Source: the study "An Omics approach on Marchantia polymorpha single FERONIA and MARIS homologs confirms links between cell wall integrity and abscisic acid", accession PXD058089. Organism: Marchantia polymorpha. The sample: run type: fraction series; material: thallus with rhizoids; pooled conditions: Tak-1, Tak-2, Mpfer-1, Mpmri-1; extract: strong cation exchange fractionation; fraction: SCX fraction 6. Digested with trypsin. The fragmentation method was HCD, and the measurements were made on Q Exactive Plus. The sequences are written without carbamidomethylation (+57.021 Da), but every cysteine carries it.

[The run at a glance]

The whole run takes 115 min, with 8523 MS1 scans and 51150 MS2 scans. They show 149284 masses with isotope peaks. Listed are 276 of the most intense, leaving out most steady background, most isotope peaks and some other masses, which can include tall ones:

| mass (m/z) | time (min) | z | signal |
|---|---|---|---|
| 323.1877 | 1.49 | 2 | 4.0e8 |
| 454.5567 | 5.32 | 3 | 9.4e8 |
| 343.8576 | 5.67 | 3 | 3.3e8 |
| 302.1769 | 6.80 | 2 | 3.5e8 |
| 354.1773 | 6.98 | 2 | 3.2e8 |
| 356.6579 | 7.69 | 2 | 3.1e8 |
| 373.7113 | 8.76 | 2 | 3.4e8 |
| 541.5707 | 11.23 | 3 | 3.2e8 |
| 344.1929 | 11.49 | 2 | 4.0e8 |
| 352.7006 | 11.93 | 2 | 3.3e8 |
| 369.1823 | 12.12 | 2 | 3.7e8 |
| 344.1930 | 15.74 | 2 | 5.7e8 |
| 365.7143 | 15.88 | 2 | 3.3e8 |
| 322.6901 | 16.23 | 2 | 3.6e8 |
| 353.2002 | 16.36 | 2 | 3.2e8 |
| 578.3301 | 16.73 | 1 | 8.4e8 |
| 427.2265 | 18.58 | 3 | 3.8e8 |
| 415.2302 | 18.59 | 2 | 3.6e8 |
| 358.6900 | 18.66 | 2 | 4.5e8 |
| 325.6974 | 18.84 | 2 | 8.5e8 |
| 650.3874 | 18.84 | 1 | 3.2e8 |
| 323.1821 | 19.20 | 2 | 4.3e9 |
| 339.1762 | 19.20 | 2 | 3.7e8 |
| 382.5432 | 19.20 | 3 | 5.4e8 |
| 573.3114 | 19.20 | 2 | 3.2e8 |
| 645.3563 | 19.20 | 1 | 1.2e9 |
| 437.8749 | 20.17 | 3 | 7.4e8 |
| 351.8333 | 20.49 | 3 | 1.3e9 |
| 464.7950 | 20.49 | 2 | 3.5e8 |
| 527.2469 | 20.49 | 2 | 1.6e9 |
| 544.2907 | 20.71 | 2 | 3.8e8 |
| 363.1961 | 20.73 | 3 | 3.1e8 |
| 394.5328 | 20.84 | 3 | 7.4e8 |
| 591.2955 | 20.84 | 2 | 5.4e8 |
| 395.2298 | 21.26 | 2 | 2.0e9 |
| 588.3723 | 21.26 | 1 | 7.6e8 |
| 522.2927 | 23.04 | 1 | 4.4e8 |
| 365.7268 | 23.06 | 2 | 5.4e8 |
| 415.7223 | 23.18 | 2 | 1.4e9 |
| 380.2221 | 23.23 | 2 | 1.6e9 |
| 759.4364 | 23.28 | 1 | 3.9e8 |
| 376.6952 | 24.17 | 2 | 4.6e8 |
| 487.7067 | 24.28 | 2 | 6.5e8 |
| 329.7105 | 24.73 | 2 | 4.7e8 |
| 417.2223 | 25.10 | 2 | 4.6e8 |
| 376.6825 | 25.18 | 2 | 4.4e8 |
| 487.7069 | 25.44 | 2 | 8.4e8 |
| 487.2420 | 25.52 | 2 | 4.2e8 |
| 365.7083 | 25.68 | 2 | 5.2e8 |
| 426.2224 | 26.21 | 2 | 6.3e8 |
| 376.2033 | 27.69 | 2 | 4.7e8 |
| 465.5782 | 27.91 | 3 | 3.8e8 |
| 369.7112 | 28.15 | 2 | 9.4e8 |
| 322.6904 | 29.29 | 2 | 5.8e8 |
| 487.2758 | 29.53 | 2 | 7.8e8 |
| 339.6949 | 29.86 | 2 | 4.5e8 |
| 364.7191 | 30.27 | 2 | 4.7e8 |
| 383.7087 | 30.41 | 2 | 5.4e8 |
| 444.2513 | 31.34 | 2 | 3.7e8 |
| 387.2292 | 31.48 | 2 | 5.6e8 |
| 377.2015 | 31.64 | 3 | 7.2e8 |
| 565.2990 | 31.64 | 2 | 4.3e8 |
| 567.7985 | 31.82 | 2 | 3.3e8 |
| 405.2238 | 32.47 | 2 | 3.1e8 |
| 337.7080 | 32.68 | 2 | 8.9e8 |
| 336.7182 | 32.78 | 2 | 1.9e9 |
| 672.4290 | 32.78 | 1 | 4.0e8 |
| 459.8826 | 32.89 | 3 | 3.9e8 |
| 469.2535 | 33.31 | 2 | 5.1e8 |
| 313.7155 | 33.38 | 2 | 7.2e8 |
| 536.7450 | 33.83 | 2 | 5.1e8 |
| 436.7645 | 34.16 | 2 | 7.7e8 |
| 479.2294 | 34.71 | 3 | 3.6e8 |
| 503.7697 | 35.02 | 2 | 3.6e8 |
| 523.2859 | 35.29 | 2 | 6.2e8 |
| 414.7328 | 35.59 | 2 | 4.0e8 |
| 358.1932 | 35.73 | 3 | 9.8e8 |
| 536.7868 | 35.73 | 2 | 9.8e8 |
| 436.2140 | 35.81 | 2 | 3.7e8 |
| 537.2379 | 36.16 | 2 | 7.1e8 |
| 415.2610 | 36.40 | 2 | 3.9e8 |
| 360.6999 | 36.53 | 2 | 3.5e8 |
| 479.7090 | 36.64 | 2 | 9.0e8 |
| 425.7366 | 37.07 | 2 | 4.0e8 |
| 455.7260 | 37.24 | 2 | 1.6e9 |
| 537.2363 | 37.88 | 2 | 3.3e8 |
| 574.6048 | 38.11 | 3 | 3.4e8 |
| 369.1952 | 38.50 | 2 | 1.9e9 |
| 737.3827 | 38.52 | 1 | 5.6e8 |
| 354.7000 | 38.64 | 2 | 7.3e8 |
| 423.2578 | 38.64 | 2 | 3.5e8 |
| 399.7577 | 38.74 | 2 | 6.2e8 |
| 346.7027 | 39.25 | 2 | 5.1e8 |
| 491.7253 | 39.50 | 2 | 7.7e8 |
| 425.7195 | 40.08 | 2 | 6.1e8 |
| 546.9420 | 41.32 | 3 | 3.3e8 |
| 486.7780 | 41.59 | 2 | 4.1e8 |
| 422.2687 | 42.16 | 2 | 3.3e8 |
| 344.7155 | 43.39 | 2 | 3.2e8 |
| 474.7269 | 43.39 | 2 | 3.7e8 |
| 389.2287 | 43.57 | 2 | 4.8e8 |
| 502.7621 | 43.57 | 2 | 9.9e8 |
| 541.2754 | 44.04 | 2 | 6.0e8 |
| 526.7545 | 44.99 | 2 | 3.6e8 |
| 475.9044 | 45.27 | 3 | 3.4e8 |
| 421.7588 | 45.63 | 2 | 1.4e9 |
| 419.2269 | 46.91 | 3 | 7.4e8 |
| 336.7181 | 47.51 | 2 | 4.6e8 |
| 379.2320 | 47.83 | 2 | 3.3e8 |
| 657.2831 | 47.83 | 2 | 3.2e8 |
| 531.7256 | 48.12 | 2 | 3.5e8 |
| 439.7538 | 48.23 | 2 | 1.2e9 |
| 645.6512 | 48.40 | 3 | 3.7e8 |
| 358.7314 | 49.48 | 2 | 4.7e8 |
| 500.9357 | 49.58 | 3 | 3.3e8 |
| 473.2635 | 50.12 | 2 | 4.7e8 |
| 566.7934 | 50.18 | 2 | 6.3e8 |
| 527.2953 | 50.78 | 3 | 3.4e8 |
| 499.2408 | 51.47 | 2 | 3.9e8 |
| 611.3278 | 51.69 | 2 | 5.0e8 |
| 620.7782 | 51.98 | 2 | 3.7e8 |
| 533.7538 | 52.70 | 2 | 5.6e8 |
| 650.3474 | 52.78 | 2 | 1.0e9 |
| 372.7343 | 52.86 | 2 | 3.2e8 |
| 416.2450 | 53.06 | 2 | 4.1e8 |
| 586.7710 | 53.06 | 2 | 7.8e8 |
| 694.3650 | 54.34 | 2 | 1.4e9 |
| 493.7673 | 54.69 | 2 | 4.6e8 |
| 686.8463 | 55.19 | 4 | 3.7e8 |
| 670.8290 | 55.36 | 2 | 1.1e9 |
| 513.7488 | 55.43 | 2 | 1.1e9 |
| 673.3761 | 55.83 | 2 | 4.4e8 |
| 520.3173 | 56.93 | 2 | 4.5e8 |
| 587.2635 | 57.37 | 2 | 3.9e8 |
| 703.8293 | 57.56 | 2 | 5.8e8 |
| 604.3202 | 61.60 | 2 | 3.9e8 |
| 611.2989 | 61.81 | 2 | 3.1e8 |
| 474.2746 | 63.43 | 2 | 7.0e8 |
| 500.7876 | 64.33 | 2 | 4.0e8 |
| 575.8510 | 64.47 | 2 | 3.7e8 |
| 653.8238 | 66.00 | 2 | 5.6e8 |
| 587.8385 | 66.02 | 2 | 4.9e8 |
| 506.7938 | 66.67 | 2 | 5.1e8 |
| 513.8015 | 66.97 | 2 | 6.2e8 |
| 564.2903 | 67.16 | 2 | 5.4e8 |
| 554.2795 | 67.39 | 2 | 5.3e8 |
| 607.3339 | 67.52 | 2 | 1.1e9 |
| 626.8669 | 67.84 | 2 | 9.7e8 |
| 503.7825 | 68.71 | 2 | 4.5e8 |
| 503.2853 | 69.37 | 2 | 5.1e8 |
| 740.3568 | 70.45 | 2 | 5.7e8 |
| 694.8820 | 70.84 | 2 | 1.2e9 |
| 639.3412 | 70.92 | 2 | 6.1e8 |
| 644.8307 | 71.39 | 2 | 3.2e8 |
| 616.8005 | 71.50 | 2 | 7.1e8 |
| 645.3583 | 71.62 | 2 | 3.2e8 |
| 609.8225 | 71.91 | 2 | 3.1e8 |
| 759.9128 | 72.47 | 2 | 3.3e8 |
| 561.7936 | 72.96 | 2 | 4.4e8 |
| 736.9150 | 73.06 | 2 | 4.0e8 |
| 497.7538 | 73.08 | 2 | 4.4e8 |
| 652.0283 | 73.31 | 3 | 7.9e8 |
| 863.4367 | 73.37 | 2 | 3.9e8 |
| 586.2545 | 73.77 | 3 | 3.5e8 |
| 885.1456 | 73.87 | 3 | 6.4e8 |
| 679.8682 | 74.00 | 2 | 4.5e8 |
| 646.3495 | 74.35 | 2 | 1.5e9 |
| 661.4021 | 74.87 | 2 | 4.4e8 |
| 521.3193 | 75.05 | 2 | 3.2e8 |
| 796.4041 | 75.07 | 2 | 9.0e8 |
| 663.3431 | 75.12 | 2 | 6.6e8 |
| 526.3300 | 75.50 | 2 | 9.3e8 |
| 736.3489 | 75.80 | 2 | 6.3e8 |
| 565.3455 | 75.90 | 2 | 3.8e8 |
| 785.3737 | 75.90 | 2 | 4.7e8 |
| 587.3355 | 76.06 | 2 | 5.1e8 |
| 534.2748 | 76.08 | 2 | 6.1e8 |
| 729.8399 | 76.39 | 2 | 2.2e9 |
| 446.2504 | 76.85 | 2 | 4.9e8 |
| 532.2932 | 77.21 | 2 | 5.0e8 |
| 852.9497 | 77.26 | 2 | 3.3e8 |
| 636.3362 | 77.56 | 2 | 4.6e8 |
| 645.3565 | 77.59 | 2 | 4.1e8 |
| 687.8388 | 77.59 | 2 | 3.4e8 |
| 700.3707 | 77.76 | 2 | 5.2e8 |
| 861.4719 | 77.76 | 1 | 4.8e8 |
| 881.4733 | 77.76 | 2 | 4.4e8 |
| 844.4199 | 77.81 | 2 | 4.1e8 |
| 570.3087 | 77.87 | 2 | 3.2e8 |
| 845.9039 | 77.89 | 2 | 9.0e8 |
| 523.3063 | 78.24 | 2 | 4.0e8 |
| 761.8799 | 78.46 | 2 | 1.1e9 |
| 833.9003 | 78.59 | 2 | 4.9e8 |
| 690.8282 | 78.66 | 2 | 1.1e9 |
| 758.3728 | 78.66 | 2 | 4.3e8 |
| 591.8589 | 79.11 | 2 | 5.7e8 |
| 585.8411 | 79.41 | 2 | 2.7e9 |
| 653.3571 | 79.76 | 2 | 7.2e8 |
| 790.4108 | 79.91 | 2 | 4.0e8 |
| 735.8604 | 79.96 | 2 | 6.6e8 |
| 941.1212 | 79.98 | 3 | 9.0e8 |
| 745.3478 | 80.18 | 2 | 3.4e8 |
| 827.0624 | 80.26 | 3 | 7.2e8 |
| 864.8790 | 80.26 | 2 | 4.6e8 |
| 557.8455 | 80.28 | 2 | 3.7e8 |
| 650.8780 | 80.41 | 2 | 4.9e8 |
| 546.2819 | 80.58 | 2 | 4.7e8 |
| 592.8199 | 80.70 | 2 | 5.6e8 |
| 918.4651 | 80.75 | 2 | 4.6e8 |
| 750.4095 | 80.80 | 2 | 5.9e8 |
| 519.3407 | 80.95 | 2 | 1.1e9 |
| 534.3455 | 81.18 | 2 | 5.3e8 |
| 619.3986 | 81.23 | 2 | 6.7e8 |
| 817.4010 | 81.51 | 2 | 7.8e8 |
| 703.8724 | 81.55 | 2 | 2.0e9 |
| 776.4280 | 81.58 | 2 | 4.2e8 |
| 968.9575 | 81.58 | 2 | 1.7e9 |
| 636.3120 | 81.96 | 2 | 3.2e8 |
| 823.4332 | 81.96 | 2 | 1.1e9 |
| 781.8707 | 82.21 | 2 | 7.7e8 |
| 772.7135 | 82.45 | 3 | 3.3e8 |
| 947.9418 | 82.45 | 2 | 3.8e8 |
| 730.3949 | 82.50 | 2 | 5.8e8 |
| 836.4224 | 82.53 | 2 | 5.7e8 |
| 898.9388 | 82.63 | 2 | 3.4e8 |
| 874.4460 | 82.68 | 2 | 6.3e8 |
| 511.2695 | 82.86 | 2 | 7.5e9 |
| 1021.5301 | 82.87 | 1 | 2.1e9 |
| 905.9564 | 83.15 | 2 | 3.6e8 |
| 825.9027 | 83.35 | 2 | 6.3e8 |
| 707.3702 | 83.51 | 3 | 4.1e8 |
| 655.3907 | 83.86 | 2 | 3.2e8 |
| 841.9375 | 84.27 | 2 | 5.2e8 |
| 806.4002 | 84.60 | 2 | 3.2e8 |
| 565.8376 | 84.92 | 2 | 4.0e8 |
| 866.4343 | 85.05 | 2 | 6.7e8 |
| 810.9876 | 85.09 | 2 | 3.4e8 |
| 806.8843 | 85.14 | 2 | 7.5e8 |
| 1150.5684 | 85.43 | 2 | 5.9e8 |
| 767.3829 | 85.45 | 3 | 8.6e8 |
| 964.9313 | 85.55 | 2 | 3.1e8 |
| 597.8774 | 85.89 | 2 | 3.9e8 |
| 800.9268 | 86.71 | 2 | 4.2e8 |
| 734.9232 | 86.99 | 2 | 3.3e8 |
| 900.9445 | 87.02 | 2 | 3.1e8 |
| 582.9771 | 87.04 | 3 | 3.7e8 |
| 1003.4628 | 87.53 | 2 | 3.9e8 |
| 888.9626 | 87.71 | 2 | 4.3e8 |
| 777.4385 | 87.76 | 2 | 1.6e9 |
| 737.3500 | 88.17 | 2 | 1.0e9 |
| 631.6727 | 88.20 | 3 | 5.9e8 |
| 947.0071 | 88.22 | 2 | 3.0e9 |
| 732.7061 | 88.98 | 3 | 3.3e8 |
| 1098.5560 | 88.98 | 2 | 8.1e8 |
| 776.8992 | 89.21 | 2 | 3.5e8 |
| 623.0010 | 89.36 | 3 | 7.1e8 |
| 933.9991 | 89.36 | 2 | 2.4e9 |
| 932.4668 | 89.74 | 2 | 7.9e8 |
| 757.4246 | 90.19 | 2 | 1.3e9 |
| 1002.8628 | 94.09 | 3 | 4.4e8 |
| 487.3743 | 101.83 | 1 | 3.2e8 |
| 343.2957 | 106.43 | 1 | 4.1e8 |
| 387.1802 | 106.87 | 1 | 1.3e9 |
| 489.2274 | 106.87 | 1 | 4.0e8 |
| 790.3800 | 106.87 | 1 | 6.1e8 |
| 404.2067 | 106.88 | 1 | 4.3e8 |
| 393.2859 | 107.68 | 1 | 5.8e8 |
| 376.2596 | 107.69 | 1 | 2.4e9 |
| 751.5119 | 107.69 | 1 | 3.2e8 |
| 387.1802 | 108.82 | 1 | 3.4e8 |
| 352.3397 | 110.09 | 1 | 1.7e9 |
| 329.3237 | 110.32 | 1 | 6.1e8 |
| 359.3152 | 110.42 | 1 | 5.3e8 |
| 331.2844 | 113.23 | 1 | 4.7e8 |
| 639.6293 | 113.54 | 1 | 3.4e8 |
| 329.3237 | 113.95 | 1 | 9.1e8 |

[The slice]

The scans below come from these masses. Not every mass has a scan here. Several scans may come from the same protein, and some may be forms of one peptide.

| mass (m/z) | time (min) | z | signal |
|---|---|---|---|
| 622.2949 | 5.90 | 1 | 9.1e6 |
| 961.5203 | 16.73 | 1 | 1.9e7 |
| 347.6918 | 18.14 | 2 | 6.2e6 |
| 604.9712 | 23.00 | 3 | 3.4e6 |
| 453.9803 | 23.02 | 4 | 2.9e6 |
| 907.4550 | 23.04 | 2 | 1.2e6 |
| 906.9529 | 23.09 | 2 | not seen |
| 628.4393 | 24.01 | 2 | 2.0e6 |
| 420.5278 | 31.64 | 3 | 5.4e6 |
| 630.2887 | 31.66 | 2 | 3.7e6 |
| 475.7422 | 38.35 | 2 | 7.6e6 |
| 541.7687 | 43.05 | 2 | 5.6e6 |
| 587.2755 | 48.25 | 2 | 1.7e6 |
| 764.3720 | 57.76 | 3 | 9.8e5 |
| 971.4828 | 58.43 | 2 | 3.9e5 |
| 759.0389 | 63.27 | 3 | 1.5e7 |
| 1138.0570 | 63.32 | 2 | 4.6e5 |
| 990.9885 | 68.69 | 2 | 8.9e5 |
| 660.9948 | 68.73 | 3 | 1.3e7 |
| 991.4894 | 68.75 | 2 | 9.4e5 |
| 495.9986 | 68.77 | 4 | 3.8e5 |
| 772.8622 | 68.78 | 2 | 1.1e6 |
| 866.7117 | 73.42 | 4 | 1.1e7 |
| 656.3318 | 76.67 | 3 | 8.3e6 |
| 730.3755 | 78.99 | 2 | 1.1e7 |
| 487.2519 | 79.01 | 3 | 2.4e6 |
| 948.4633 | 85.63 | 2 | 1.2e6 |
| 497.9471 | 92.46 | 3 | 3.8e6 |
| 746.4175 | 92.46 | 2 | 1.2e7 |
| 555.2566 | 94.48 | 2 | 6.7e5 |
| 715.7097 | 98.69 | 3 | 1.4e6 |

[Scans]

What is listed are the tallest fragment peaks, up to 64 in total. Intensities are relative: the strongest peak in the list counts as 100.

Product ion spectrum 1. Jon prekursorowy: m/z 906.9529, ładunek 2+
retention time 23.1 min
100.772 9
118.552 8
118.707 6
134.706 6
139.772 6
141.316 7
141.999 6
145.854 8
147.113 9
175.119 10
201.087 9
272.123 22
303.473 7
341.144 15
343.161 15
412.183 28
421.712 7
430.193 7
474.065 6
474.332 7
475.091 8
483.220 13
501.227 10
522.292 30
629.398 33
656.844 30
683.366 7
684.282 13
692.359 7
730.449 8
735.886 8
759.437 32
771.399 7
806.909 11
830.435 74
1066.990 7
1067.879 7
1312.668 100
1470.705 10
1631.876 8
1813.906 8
Best hit: AEAASAPGGVEEDPEKKK (confidence 90%)
Fragment matches:
147.113,y1
629.398,y5
1312.668,y12
656.844,y12^2
692.359,y13^2
771.399,y15^2
806.909,y16^2
201.087,b2
272.123,b3
343.161,b4
430.193,b5
501.227,b6
412.183,b5-H2O
483.220,b6-H2O

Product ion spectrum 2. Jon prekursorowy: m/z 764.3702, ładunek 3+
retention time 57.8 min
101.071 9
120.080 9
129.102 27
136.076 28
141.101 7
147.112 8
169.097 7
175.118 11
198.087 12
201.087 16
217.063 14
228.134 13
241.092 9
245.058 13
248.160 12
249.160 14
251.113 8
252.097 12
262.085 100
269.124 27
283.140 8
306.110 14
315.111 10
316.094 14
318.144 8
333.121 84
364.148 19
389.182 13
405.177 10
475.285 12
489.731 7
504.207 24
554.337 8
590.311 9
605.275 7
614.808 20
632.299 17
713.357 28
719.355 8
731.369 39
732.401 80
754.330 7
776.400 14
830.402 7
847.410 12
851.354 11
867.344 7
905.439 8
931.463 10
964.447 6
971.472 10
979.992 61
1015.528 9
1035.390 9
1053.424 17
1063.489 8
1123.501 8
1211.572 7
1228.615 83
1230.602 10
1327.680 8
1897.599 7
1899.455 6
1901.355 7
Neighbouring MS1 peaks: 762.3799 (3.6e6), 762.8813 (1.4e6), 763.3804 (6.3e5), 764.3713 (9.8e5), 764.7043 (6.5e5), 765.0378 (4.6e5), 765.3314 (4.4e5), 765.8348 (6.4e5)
Best hit: M[Oxidation]NAPGYADKVPANVQEDNLTK (confidence 99%)
Fragment matches:
147.112,y1
248.160,y2
475.285,y4
590.311,y5
719.355,y6
847.410,y7
1228.615,y11
614.808,y11^2
1327.680,y12
931.463,y17^2
979.992,y18^2
262.085,b2
333.121,b3
1063.489,b10
129.102,y1-H2O
1211.572,y11-NH3
971.472,y18-NH3^2
198.087,b2-CH4SO
245.058,b2-NH3
269.124,b3-CH4SO
315.111,b3-H2O
316.094,b3-NH3
141.101,int(AP-CO)
169.097,int(AP)
228.134,int(VQ)
283.140,int(NAP)
318.144,int(PGY)
389.182,int(APGY)
504.207,int(PGYAD)
632.299,int(PGYADK)
101.071,imm(Q)
136.076,imm(Y)

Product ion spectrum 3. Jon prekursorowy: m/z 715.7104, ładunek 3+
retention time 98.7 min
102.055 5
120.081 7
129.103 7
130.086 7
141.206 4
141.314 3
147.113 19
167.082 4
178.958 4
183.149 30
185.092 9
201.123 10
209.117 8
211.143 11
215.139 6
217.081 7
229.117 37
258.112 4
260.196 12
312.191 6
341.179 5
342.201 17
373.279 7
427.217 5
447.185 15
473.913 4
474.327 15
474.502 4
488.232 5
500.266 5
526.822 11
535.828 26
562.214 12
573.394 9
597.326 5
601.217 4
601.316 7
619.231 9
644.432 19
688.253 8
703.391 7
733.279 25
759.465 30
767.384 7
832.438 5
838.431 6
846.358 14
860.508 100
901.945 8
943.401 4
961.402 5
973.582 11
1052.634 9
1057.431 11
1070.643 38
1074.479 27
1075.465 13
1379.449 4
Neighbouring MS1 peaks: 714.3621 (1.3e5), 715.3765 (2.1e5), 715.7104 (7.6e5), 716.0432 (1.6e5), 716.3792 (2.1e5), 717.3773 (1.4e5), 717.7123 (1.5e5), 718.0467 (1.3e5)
Best hit: LDLPSFDDGNPLTDAVTLLK at M+1 (confidence 99%)
Fragment matches:
147.113,y1
260.196,y2
373.279,y3
474.327,y4
573.394,y5
644.432,y6
759.465,y7
860.508,y8
973.582,y9
1070.643,y10
535.828,y10^2
229.117,b2
342.201,b3
1074.479,b10
129.103,y1-H2O
130.086,y1-NH3
1052.634,y10-H2O
526.822,y10-H2O^2
201.123,a2
167.082,int(PS-H2O)
183.149,int(LP-CO)
185.092,int(PS)
211.143,int(LP)
215.139,int(LT)
217.081,int(TD)
312.191,int(PLT)
427.217,int(PLTD)
447.185,int(PSFD)
562.214,int(PSFDD)
597.326,int(PLTDAV)
619.231,int(PSFDDG)
120.081,imm(F)

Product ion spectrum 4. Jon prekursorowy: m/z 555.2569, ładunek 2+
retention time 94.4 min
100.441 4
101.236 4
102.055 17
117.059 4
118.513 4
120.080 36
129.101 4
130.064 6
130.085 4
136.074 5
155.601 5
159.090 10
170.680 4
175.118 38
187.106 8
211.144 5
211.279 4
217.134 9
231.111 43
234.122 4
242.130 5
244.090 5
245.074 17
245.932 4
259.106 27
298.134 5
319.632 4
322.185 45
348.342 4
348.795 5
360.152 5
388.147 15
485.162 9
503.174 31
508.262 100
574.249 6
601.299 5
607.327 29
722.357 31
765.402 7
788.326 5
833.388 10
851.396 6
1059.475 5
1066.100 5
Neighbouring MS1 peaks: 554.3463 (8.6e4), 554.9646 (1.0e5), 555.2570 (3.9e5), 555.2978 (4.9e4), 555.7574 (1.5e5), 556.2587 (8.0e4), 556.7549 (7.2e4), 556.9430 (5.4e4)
Best hit: [Gln->pyro-Glu]-QFEDVWFR (confidence 99%)
Fragment matches:
175.118,y1
322.185,y2
508.262,y3
607.327,y4
722.357,y5
851.396,y6
259.106,b2
388.147,b3
503.174,b4
788.326,b6
833.388,y6-H2O
485.162,b4-H2O
231.111,a2
360.152,a3
245.074,int(ED)
102.055,imm(E)
120.080,imm(F)
159.090,imm(W)

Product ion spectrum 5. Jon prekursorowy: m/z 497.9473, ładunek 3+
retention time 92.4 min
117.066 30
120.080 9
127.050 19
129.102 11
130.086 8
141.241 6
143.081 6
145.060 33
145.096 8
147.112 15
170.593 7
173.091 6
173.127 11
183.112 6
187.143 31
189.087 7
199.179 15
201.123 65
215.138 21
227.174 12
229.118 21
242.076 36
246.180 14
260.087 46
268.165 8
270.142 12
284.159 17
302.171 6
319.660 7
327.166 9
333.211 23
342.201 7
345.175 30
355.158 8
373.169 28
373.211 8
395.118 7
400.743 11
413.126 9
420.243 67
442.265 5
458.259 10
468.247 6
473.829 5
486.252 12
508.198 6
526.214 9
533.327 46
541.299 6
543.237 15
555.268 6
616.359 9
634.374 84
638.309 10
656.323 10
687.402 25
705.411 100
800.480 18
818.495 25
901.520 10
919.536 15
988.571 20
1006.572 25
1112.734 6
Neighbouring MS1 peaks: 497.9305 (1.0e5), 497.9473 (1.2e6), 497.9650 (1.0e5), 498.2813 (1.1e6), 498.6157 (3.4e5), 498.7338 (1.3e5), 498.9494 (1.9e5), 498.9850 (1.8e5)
Best hit: GSDIISTLATLSSVK (confidence 99%)
Fragment matches:
147.112,y1
246.180,y2
333.211,y3
420.243,y4
533.327,y5
634.374,y6
705.411,y7
818.495,y8
919.536,y9
1006.572,y10
145.060,b2
260.087,b3
373.169,b4
486.252,b5
129.102,y1-H2O
130.086,y1-NH3
616.359,y6-H2O
687.402,y7-H2O
800.480,y8-H2O
400.743,y8-H2O^2
988.571,y10-H2O
127.050,b2-H2O
242.076,b3-H2O
355.158,b4-H2O
468.247,b5-H2O
656.323,b7-H2O
117.066,a2
345.175,a4
458.259,a5
145.096,int(AT-CO)
173.091,int(AT)
173.127,int(IS-CO)
183.112,int(IS-H2O)
187.143,int(TL-CO)
189.087,int(ST)
199.179,int(II-CO)
201.123,int(IS)
215.138,int(TL)
227.174,int(II)
229.118,int(DI)
284.159,int(IST-H2O)
302.171,int(IST)
342.201,int(DII)

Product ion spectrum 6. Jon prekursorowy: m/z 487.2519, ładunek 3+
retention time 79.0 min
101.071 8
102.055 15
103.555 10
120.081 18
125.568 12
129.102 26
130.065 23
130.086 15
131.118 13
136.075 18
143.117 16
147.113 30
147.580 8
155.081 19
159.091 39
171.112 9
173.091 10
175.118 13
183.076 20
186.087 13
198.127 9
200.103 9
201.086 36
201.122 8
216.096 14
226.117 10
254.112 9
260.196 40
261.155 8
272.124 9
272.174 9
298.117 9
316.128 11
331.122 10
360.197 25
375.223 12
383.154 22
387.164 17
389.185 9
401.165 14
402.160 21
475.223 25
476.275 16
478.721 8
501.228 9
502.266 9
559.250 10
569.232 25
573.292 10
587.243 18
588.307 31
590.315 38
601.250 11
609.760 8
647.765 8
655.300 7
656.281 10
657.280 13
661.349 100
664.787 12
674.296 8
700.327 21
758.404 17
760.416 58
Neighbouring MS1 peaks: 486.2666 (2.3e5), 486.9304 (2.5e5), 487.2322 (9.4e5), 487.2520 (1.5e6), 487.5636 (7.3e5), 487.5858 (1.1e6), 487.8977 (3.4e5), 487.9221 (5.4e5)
Best hit: EAAEWLVANTDIK (confidence 99%)
Fragment matches:
147.113,y1
260.196,y2
375.223,y3
476.275,y4
590.315,y5
661.349,y6
760.416,y7
201.086,b2
272.124,b3
401.165,b4
587.243,b5
700.327,b6
129.102,y1-H2O
130.086,y1-NH3
573.292,y5-NH3
183.076,b2-H2O
254.112,b3-H2O
383.154,b4-H2O
569.232,b5-H2O
102.055,a1
173.091,a2
559.250,a5
143.117,int(VA-CO)
171.112,int(VA)
186.087,int(AN)
216.096,int(NT)
298.117,int(EW-H2O)
316.128,int(EW)
331.122,int(NTD)
387.164,int(AEW)
402.160,int(ANTD)
159.091,imm(W)

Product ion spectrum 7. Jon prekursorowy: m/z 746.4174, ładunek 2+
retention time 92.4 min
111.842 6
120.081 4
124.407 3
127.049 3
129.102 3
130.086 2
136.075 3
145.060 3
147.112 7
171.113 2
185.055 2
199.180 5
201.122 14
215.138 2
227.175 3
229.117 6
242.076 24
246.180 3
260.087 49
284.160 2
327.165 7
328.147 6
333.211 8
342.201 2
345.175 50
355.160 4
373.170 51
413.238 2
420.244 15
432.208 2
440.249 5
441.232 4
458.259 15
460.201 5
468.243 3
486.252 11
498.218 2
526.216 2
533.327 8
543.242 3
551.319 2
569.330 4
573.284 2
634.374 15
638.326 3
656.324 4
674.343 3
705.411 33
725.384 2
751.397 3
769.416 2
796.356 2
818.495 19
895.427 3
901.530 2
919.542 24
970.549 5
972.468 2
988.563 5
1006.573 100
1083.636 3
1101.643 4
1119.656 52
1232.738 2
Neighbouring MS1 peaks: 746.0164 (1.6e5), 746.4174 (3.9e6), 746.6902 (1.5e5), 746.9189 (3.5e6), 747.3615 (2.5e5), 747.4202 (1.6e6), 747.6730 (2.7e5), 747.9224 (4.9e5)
The same neutral mass as scan 5, at another charge and at about the same time. The peaks in common include scan 5's y3, y4, y5, y6, y7, y8, y9 and y10.
Best hit: GSDIISTLATLSSVK (confidence 99%)
Fragment matches:
147.112,y1
246.180,y2
333.211,y3
420.244,y4
533.327,y5
634.374,y6
705.411,y7
818.495,y8
919.542,y9
1006.573,y10
1119.656,y11
1232.738,y12
145.060,b2
260.087,b3
373.170,b4
486.252,b5
573.284,b6
129.102,y1-H2O
130.086,y1-NH3
901.530,y9-H2O
988.563,y10-H2O
1101.643,y11-H2O
127.049,b2-H2O
242.076,b3-H2O
355.160,b4-H2O
468.243,b5-H2O
656.324,b7-H2O
345.175,a4
458.259,a5
199.180,int(II-CO)
201.122,int(IS)
215.138,int(TL)
227.175,int(II)
229.117,int(DI)
342.201,int(DII)

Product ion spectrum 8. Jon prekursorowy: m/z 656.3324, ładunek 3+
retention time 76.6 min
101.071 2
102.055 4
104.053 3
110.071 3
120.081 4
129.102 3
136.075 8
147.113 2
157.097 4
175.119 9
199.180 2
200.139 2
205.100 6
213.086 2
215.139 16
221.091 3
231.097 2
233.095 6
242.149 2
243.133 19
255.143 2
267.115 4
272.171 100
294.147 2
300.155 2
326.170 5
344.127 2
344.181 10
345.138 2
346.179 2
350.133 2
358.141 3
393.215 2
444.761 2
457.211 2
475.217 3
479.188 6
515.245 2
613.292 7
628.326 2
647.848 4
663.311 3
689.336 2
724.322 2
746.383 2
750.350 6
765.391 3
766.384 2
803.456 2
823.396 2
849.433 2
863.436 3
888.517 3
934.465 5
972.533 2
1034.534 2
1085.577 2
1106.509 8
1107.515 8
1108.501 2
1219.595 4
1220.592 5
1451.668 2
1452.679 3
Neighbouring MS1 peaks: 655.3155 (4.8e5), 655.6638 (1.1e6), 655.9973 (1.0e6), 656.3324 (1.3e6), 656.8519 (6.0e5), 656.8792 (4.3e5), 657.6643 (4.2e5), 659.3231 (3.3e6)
Best hit: IETMLGDTAVAIHPEDPR at M+2 (confidence 99%)
Fragment matches:
175.119,y1
272.171,y2
613.292,y5
750.350,y6
863.436,y7
934.465,y8
689.336,y13^2
243.133,b2
344.181,b3
475.217,b4
255.143,y2-NH3
326.170,b3-H2O
457.211,b4-H2O
215.139,a2
205.100,int(TM-CO)
213.086,int(DP)
231.097,int(ET)
233.095,int(TM)
242.149,int(AVA)
345.138,int(GDTA)
346.179,int(TML)
479.188,int(HPED)
102.055,imm(E)
104.053,imm(M)
110.071,imm(H)

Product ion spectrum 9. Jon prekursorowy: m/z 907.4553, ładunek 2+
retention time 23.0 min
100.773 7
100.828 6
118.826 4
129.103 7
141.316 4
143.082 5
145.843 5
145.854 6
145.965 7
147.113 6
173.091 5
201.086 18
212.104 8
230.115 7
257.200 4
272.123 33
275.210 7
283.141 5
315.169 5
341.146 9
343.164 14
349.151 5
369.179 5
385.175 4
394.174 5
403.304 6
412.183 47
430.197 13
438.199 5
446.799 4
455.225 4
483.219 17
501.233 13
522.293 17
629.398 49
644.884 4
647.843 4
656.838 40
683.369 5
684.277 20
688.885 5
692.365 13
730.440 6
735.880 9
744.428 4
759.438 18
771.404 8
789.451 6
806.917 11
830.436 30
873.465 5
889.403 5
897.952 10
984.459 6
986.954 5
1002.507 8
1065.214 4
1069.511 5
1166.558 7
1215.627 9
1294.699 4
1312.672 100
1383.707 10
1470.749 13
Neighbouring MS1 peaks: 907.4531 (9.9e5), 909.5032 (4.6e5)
Best hit: AEAASAPGGVEEDPEKKK at M+1 (confidence 99%)
Fragment matches:
147.113,y1
275.210,y2
403.304,y3
629.398,y5
744.428,y6
873.465,y7
1002.507,y8
1215.627,y11
1312.672,y12
656.838,y12^2
1383.707,y13
692.365,y13^2
1470.749,y14
735.880,y14^2
771.404,y15^2
806.917,y16^2
201.086,b2
272.123,b3
343.164,b4
430.197,b5
501.233,b6
129.103,y1-H2O
257.200,y2-H2O
647.843,y12-H2O^2
412.183,b5-H2O
483.219,b6-H2O
173.091,a2
315.169,a4
897.952,prec-H2O^2
143.082,int(AA)
212.104,int(PGG)
230.115,int(AAS)
283.141,int(APGG)

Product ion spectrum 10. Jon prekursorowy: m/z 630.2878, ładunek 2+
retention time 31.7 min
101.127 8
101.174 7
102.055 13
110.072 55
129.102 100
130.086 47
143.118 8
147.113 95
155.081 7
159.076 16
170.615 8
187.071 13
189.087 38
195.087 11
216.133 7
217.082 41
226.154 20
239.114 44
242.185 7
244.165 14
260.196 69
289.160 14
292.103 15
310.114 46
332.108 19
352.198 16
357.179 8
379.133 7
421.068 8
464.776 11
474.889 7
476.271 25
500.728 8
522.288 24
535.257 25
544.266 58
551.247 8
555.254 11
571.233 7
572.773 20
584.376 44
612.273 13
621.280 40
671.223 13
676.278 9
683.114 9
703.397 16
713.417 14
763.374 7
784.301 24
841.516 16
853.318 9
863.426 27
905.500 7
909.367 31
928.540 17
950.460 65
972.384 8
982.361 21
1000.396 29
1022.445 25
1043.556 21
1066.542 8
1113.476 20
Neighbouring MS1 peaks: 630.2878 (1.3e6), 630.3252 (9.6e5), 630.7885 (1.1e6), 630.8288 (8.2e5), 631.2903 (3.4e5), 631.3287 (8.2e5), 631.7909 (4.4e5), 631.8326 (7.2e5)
Best hit: DGHSCNLSELK (confidence 99%)
Fragment matches:
147.113,y1
260.196,y2
476.271,y4
703.397,y6
863.426,y7
950.460,y8
544.266,y9^2
572.773,y10^2
310.114,b3
671.223,b6
784.301,b7
129.102,y1-H2O
130.086,y1-NH3
242.185,y2-H2O
535.257,y9-H2O^2
292.103,b3-H2O
379.133,b4-H2O
853.318,b8-H2O
982.361,b9-H2O
621.280,prec-H2O^2
195.087,int(GH)
102.055,imm(E)
110.072,imm(H)
Probable second peptide in the scan: SEDSKEPNLLK, 2+, precursor 630.33. Ions: b2 217.082, b3 332.108, y5 584.376, b6 676.278, y6 713.417, y7 841.516, y8 928.540

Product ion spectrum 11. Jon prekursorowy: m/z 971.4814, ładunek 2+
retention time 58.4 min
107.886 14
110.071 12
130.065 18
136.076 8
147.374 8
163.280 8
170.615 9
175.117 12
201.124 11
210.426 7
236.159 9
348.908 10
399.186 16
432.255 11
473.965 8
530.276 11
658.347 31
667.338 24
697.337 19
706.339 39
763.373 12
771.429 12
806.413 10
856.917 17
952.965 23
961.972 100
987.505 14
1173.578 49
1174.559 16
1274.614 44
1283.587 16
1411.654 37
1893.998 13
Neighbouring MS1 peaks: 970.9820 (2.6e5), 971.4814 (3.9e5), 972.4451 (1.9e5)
Best hit: EVTSLHTGESELPEGVTR at M+1 (confidence 99%)
Fragment matches:
175.117,y1
432.255,y4
658.347,y6
771.429,y7
987.505,y9
1173.578,y11
1274.614,y12
1411.654,y13
706.339,y13^2
856.917,y16^2
530.276,b5
667.338,b6
1283.587,b12
697.337,y13-H2O^2
399.186,b4-H2O
201.124,a2
961.972,prec-H2O^2
110.071,imm(H)

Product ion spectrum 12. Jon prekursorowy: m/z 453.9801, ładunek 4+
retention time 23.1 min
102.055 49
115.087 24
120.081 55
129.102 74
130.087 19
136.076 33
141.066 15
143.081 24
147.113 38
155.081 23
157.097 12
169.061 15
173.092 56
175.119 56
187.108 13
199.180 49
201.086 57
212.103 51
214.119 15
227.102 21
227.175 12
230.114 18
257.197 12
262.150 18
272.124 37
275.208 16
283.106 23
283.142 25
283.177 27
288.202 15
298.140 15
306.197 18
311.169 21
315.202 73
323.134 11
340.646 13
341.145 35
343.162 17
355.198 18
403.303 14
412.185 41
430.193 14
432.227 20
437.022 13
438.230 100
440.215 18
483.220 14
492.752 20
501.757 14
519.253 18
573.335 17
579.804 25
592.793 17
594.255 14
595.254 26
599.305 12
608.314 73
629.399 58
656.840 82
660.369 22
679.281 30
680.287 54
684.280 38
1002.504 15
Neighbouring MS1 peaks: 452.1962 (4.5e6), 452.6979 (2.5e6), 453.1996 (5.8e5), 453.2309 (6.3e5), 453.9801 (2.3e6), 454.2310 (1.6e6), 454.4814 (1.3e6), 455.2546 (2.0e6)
Same neutral mass as scan 1, at another charge and at about the same time. The peaks in common include scan 1's b2, b3, b4, b5, y1, y5 and y12^2.
Best hit: AEAASAPGGVEEDPEKKK (confidence 99%)
Fragment matches:
147.113,y1
275.208,y2
403.303,y3
629.399,y5
315.202,y5^2
1002.504,y8
501.757,y8^2
579.804,y10^2
608.314,y11^2
656.840,y12^2
438.230,y12^3
201.086,b2
272.124,b3
343.162,b4
430.193,b5
129.102,y1-H2O
130.087,y1-NH3
257.197,y2-H2O
306.197,y5-H2O^2
492.752,y8-H2O^2
599.305,y11-H2O^2
412.185,b5-H2O
483.220,b6-H2O
173.092,a2
115.087,int(AA-CO)
143.081,int(AA)
155.081,int(PG)
157.097,int(GV)
212.103,int(PGG)
214.119,int(GGV)
227.102,int(PE)
230.114,int(AAS)
283.142,int(APGG)
311.169,int(PGGV)
355.198,int(PEK)
440.215,int(PGGVE)
102.055,imm(E)

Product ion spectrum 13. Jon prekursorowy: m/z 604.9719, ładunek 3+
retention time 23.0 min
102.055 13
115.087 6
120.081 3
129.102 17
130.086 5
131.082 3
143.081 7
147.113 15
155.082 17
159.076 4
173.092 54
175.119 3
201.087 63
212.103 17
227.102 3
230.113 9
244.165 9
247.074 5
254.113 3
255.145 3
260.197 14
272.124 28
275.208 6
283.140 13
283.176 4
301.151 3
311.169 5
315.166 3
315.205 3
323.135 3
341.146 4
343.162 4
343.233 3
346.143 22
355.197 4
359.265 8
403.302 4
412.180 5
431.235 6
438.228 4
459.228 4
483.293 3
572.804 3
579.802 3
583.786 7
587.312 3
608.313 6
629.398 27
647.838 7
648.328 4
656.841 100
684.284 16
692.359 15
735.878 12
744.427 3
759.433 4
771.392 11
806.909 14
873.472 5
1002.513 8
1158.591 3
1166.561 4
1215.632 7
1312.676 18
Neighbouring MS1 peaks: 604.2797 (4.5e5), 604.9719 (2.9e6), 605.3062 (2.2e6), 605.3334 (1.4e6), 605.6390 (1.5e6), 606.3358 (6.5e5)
The same neutral mass as scan 12, in a different charge state and at about the same time. Recurring here: that scan's y2, y3, y5, y5^2, y8, y10^2, y11^2 and y12^2.
Best hit: AEAASAPGGVEEDPEKKK (confidence 99%)
Fragment matches:
147.113,y1
275.208,y2
403.302,y3
629.398,y5
315.205,y5^2
744.427,y6
873.472,y7
1002.513,y8
1158.591,y10
579.802,y10^2
1215.632,y11
608.313,y11^2
1312.676,y12
656.841,y12^2
692.359,y13^2
735.878,y14^2
771.392,y15^2
806.909,y16^2
201.087,b2
272.124,b3
343.162,b4
129.102,y1-H2O
130.086,y1-NH3
647.838,y12-H2O^2
648.328,y12-NH3^2
254.113,b3-H2O
412.180,b5-H2O
173.092,a2
315.166,a4
115.087,int(AA-CO)
131.082,int(AS-CO)
143.081,int(AA)
155.082,int(PG)
159.076,int(AS)
212.103,int(PGG)
227.102,int(PE)
230.113,int(AAS)
283.140,int(APGG)
301.151,int(AASA)
311.169,int(PGGV)
355.197,int(PEK)
483.293,int(PEKK)
102.055,imm(E)

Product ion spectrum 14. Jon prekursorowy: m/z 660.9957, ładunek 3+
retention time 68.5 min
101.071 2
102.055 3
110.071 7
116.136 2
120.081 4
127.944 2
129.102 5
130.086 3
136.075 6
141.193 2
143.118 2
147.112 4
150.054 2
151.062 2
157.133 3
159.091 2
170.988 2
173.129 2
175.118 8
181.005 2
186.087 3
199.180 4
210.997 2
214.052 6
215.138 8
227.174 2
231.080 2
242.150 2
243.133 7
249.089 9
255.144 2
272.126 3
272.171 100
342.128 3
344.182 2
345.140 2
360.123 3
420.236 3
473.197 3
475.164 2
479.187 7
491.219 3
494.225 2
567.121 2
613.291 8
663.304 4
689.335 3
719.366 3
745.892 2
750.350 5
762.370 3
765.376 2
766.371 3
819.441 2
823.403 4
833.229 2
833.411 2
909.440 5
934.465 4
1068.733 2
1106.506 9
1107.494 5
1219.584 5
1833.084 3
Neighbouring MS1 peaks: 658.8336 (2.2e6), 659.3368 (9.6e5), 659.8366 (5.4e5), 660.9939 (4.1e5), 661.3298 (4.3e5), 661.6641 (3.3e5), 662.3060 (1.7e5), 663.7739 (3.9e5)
Best hit: IETM[Oxidation]LGDTAVAIHPEDPR (confidence 99%)
Fragment matches:
175.118,y1
272.171,y2
613.291,y5
750.350,y6
934.465,y8
689.335,y13^2
745.892,y14^2
243.133,b2
344.182,b3
491.219,b4
255.144,y2-NH3
215.138,a2
231.080,int(TM[Oxidation]-H2O)
242.150,int(AVA)
249.089,int(TM[Oxidation])
342.128,int(PED)
345.140,int(GDTA)
479.187,int(HPED)
102.055,imm(E)
110.071,imm(H)

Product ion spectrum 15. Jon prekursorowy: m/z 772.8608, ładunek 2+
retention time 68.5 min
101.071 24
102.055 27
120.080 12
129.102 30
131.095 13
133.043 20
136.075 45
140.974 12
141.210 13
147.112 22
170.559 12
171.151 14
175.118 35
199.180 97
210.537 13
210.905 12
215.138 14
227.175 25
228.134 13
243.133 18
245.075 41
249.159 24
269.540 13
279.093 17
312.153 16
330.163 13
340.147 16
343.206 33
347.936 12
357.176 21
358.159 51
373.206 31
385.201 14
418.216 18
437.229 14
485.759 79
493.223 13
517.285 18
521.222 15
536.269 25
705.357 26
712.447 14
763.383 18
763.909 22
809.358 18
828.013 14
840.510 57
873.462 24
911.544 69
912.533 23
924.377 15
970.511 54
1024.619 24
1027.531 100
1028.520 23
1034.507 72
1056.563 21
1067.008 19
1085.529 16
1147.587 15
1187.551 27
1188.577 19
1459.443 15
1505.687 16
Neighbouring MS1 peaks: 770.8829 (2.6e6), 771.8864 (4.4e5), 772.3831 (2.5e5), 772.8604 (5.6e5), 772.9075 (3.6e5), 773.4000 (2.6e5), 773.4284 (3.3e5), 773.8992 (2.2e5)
Best hit: EDICGPPASTVGWR (confidence 99%)
Fragment matches:
175.118,y1
418.216,y3
517.285,y4
705.357,y6
873.462,y8
437.229,y8^2
970.511,y9
485.759,y9^2
1027.531,y10
1187.551,y11
245.075,b2
358.159,b3
340.147,b3-H2O
102.055,a1
330.163,a3
357.176,int(PAST)
133.043,imm(C(cam))

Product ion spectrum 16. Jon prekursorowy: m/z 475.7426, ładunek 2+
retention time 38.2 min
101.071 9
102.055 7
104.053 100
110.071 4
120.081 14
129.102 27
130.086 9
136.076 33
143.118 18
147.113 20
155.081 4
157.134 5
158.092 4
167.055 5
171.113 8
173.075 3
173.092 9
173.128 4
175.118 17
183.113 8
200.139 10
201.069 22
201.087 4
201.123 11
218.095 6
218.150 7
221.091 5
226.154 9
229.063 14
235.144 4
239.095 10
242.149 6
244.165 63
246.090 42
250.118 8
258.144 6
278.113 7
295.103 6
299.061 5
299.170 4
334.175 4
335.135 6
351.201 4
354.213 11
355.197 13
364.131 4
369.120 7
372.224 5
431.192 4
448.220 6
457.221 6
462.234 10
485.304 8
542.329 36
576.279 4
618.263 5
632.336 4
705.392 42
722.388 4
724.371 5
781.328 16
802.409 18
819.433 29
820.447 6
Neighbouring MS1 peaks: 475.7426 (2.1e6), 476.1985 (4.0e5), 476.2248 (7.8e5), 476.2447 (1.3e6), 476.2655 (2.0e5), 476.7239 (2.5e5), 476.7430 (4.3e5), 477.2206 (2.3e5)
Best hit: MNYGLQPK (confidence 99%)
Fragment matches:
147.113,y1
244.165,y2
372.224,y3
485.304,y4
542.329,y5
705.392,y6
819.433,y7
246.090,b2
129.102,y1-H2O
130.086,y1-NH3
226.154,y2-H2O
354.213,y3-H2O
355.197,y3-NH3
802.409,y7-NH3
229.063,b2-NH3
218.095,a2
143.118,int(GL-CO)
171.113,int(GL)
221.091,int(YG)
242.149,int(LQ)
250.118,int(NY-CO)
278.113,int(NY)
299.170,int(GLQ)
334.175,int(YGL)
335.135,int(NYG)
448.220,int(NYGL)
462.234,int(YGLQ)
101.071,imm(Q)
104.053,imm(M)
136.076,imm(Y)

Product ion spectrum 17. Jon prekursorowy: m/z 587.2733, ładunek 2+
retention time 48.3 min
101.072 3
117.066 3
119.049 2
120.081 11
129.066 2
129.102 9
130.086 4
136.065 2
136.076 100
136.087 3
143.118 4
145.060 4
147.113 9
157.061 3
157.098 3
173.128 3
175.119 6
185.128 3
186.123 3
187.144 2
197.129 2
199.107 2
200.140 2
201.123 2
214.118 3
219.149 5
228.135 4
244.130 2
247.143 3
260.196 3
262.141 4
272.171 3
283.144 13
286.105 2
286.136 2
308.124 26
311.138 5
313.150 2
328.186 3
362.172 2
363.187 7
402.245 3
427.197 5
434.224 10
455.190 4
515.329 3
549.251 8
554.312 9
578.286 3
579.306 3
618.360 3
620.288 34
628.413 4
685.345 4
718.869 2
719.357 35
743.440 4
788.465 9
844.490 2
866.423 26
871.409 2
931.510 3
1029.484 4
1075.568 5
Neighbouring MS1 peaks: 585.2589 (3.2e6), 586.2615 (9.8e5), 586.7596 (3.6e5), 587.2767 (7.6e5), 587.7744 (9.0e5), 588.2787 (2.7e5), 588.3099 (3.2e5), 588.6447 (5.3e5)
Best hit: SGYFVADATDK (confidence 99%)
Fragment matches:
147.113,y1
262.141,y2
363.187,y3
434.224,y4
549.251,y5
620.288,y6
719.357,y7
866.423,y8
1029.484,y9
145.060,b2
308.124,b3
455.190,b4
129.102,y1-H2O
130.086,y1-NH3
244.130,y2-H2O
117.066,a2
427.197,a4
219.149,int(FV-CO)
247.143,int(FV)
283.144,int(YF-CO)
311.138,int(YF)
120.081,imm(F)
136.076,imm(Y)
Probable second peptide in the scan: VGSSTDLIVQR, 2+, precursor 587.82. Ions: b2 157.098, y1 175.119, y3 402.245, y4 515.329, y5 628.413, y6 743.440, y7 844.490, y10 1075.568

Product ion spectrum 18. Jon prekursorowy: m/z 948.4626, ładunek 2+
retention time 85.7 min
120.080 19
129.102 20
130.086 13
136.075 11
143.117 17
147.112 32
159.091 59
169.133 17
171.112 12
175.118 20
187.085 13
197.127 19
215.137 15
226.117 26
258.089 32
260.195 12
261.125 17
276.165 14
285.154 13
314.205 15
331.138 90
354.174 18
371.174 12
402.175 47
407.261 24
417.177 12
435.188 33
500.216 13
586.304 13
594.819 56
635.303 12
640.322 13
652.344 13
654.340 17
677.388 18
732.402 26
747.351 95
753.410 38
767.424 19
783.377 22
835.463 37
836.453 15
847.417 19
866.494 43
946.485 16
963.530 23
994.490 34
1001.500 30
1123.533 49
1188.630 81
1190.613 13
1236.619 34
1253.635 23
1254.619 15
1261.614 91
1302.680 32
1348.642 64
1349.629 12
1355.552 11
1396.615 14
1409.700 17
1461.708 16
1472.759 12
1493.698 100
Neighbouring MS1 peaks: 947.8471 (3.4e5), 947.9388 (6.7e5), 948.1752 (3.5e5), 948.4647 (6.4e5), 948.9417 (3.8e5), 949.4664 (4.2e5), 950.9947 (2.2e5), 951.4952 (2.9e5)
Best hit: SSIM[Oxidation]ISPYPSVVEEWR (confidence 80%)
Fragment matches:
175.118,y1
1001.500,y8
1261.614,y10
1348.642,y11
435.188,b4
635.303,b6
417.177,b4-H2O
136.075,imm(Y)
159.091,imm(W)
Probable second peptide in the scan: SGWAPCIEFDTQGAVTR, 2+, precursor 947.94. Ions: y2 276.165, b3 331.138, b4 402.175, y8 847.417, y9 994.490, y10 1123.533, y11 1236.619, y13 1493.698

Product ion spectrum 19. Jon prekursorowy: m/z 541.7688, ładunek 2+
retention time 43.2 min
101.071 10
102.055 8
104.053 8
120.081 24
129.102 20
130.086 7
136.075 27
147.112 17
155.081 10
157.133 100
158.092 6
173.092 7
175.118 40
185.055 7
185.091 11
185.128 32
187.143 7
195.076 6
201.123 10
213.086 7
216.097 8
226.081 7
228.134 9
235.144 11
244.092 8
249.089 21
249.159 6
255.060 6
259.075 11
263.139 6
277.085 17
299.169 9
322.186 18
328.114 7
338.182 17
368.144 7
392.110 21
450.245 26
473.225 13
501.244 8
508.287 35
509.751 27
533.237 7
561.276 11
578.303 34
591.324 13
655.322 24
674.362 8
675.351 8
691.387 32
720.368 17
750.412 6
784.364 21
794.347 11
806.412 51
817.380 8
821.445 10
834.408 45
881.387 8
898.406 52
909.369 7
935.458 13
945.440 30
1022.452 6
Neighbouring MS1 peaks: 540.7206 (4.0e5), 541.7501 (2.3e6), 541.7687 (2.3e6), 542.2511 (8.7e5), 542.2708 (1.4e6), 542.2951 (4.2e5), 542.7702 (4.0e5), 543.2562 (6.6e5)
Best hit: ALNEM[Oxidation]GLYR (confidence 99%)
Fragment matches:
175.118,y1
338.182,y2
508.287,y4
655.322,y5
784.364,y6
898.406,y7
185.128,b2
299.169,b3
158.092,y1-NH3
591.324,y5-CH4SO
720.368,y6-CH4SO
834.408,y7-CH4SO
881.387,y7-NH3
157.133,a2
102.055,imm(E)
104.053,imm(M)
136.075,imm(Y)
Probable second peptide in the scan: M[Oxidation]EDLQQFR, 2+, precursor 541.75. Ions: b2 277.085, y2 322.186, b3 392.110, y3 450.245, y4 578.303, y5 691.387, y6 806.412, y7 935.458

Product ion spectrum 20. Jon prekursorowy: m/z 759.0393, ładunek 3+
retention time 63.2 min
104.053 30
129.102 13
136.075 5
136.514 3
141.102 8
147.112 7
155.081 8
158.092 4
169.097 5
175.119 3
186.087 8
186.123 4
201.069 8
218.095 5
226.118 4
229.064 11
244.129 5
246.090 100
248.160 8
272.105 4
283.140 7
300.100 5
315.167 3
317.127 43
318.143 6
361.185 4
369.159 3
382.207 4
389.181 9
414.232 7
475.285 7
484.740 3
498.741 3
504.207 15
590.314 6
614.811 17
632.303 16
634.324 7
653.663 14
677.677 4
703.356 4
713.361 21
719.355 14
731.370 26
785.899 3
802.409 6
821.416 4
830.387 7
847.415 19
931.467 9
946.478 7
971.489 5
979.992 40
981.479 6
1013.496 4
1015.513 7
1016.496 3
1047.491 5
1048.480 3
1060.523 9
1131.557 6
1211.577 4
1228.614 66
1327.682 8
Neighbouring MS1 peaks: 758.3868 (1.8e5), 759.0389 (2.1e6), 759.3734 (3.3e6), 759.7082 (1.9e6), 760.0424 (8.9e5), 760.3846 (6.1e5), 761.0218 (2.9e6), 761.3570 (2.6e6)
Relative to scan 2, the neutral mass is about 15.99 Da lighter. Shared peaks include scan 2's y5, y6, y7, y11, y11^2, y12, y17^2 and y18^2. Shifted by that mass: that scan's b2 to 246.090, b3 to 317.127, b10 to 1047.491.
Best hit: MNAPGYADKVPANVQEDNLTK (confidence 99%)
Fragment matches:
147.112,y1
248.160,y2
475.285,y4
590.314,y5
719.355,y6
847.415,y7
946.478,y8
1060.523,y9
1131.557,y10
1228.614,y11
614.811,y11^2
1327.682,y12
785.899,y14^2
821.416,y15^2
931.467,y17^2
979.992,y18^2
653.663,y18^3
1015.513,y19^2
246.090,b2
317.127,b3
1047.491,b10
129.102,y1-H2O
830.387,y7-NH3
1211.577,y11-NH3
229.064,b2-NH3
300.100,b3-NH3
218.095,a2
141.102,int(AP-CO)
155.081,int(PG)
158.092,int(NA-CO)
169.097,int(AP)
186.087,int(NA)
226.118,int(APG)
244.129,int(DK)
283.140,int(NAP)
315.167,int(ADK)
318.143,int(PGY)
382.207,int(VPAN)
389.181,int(APGY)
414.232,int(ADKV)
504.207,int(PGYAD)
632.303,int(PGYADK)
104.053,imm(M)
136.075,imm(Y)

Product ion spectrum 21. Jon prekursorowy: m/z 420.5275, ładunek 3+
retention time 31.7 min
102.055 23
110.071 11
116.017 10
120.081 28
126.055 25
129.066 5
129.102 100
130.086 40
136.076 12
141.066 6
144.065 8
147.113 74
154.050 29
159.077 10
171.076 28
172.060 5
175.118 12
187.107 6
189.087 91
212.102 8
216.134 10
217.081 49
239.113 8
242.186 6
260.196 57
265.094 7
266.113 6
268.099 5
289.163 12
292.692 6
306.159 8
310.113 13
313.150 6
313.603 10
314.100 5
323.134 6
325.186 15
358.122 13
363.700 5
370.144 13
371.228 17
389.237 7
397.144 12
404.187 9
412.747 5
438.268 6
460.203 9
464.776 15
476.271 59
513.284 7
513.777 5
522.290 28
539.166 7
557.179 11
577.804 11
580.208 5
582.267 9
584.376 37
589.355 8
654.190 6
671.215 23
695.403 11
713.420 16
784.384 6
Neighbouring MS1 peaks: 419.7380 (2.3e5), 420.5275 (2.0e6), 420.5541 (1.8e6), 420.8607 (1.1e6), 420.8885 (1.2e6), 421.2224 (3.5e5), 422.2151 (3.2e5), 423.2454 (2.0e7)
The same neutral mass as scan 10, at another charge and at about the same time. The peaks in common include scan 10's b3, b6, y1, y2 and y4.
Best hit: DGHSCNLSELK (confidence 99%)
Fragment matches:
147.113,y1
260.196,y2
389.237,y3
476.271,y4
589.355,y5
310.113,b3
397.144,b4
557.179,b5
671.215,b6
129.102,y1-H2O
130.086,y1-NH3
242.186,y2-H2O
371.228,y3-H2O
539.166,b5-H2O
654.190,b6-NH3
102.055,imm(E)
110.071,imm(H)

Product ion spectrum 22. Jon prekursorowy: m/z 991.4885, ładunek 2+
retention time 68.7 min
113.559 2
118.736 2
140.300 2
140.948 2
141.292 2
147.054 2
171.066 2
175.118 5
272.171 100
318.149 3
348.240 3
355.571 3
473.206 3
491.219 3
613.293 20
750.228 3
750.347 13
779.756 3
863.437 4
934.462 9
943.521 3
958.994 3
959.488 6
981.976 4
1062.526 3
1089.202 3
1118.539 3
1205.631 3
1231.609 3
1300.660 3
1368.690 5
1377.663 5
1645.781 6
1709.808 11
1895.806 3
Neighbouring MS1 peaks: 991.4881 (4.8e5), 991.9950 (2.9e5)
Best hit: IETM[Oxidation]LGDTAVAIHPEDPR at M+1 (confidence 99%)
Fragment matches:
175.118,y1
272.171,y2
613.293,y5
750.347,y6
863.437,y7
934.462,y8
1205.631,y11
1377.663,y13
491.219,b4
1118.539,b11
1231.609,b12
1368.690,b13
1709.808,b16
473.206,b4-H2O
958.994,prec-CH4SO^2
981.976,prec-H2O^2
318.149,int(M[Oxidation]LG)
959.488,prec-CH4SO^2 iso1

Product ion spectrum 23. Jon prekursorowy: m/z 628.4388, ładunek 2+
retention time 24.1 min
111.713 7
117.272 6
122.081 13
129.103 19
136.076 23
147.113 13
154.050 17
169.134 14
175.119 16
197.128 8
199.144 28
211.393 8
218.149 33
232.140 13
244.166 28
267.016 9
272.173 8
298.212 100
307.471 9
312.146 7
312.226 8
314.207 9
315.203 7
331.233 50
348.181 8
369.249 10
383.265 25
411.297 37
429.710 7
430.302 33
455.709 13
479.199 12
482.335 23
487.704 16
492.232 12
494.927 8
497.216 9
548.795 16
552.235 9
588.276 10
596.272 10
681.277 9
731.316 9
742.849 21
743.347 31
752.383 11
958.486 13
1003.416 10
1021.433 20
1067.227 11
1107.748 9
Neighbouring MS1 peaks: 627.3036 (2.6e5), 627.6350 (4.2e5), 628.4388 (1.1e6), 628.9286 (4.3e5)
Best hit: not identified

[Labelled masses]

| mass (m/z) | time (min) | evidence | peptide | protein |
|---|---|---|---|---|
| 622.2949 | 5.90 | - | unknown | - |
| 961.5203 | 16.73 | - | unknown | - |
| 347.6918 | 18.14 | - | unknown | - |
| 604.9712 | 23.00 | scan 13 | AEAASAPGGVEEDPEKKK | valine--tRNA ligase (A0A176W9S8) |
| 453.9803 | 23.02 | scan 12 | AEAASAPGGVEEDPEKKK | valine--tRNA ligase (A0A176W9S8) |
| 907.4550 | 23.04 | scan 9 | AEAASAPGGVEEDPEKKK at M+1 | valine--tRNA ligase (A0A176W9S8) |
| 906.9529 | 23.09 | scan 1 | AEAASAPGGVEEDPEKKK | valine--tRNA ligase (A0A176W9S8) |
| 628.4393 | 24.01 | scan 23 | unknown | - |
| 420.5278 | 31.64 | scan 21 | DGHSCNLSELK | Cyclase (A0AAF6BMP5) |
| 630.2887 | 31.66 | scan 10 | DGHSCNLSELK | Cyclase (A0AAF6BMP5) |
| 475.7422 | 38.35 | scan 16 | MNYGLQPK | valine--tRNA ligase (A0A176W9S8) |
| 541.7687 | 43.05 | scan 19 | ALNEM[Oxidation]GLYR | valine--tRNA ligase (A0A176W9S8) |
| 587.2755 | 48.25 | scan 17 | SGYFVADATDK | valine--tRNA ligase (A0A176W9S8) |
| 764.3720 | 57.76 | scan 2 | M[Oxidation]NAPGYADKVPANVQEDNLTK | valine--tRNA ligase (A0A176W9S8) |
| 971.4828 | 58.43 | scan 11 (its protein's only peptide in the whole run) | EVTSLHTGESELPEGVTR at M+1 | SMP-30/Gluconolactonase/LRE-like region domain-containing protein (A0A176WQ80) (rests on one peptide) |
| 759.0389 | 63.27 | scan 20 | MNAPGYADKVPANVQEDNLTK | valine--tRNA ligase (A0A176W9S8) |
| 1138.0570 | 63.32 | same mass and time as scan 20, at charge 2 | MNAPGYADKVPANVQEDNLTK | valine--tRNA ligase (A0A176W9S8) |
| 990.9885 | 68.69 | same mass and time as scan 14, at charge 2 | IETM[Oxidation]LGDTAVAIHPEDPR | valine--tRNA ligase (A0A176W9S8) |
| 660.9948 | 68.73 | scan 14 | IETM[Oxidation]LGDTAVAIHPEDPR | valine--tRNA ligase (A0A176W9S8) |
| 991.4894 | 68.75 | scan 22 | IETM[Oxidation]LGDTAVAIHPEDPR at M+1 | valine--tRNA ligase (A0A176W9S8) |
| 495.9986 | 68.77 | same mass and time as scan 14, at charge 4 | IETM[Oxidation]LGDTAVAIHPEDPR | valine--tRNA ligase (A0A176W9S8) |
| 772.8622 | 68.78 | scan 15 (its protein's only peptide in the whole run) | EDICGPPASTVGWR | Purple acid phosphatase (A0AAF6AVP8) (rests on one peptide) |
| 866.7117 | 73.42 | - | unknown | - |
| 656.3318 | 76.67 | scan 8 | IETMLGDTAVAIHPEDPR at M+2 | valine--tRNA ligase (A0A176W9S8) |
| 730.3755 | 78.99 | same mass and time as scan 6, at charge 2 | EAAEWLVANTDIK | Cyclase (A0AAF6BMP5) |
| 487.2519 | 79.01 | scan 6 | EAAEWLVANTDIK | Cyclase (A0AAF6BMP5) |
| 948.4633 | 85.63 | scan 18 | SSIM[Oxidation]ISPYPSVVEEWR (uncertain) | valine--tRNA ligase (A0A176W9S8), if the peptide is right |
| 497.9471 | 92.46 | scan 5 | GSDIISTLATLSSVK | valine--tRNA ligase (A0A176W9S8) |
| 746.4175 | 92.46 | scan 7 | GSDIISTLATLSSVK | valine--tRNA ligase (A0A176W9S8) |
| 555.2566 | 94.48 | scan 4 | [Gln->pyro-Glu]-QFEDVWFR | valine--tRNA ligase (A0A176W9S8) |
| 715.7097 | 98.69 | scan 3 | LDLPSFDDGNPLTDAVTLLK at M+1 | Cyclase (A0AAF6BMP5) |

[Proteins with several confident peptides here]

- Scans 1, 2, 4, 5, 7, 8, 9, 12, 13, 14, 16, 17, 19, 20 and 22: 8 peptides of valine--tRNA ligase (AXG93_1390s1080, A0A176W9S8). These scans cover residues 9-26, 119-129, 333-350, 440-448, 501-508, 921-928, 949-963 and 1021-1041 of its 1065 residues. Scan 18 may belong here too.
- Scans 3, 6, 10 and 21: 3 peptides of Cyclase (Mp_6g02310, A0AAF6BMP5). These scans cover residues 58-77, 82-92 and 186-198 of its 264 residues.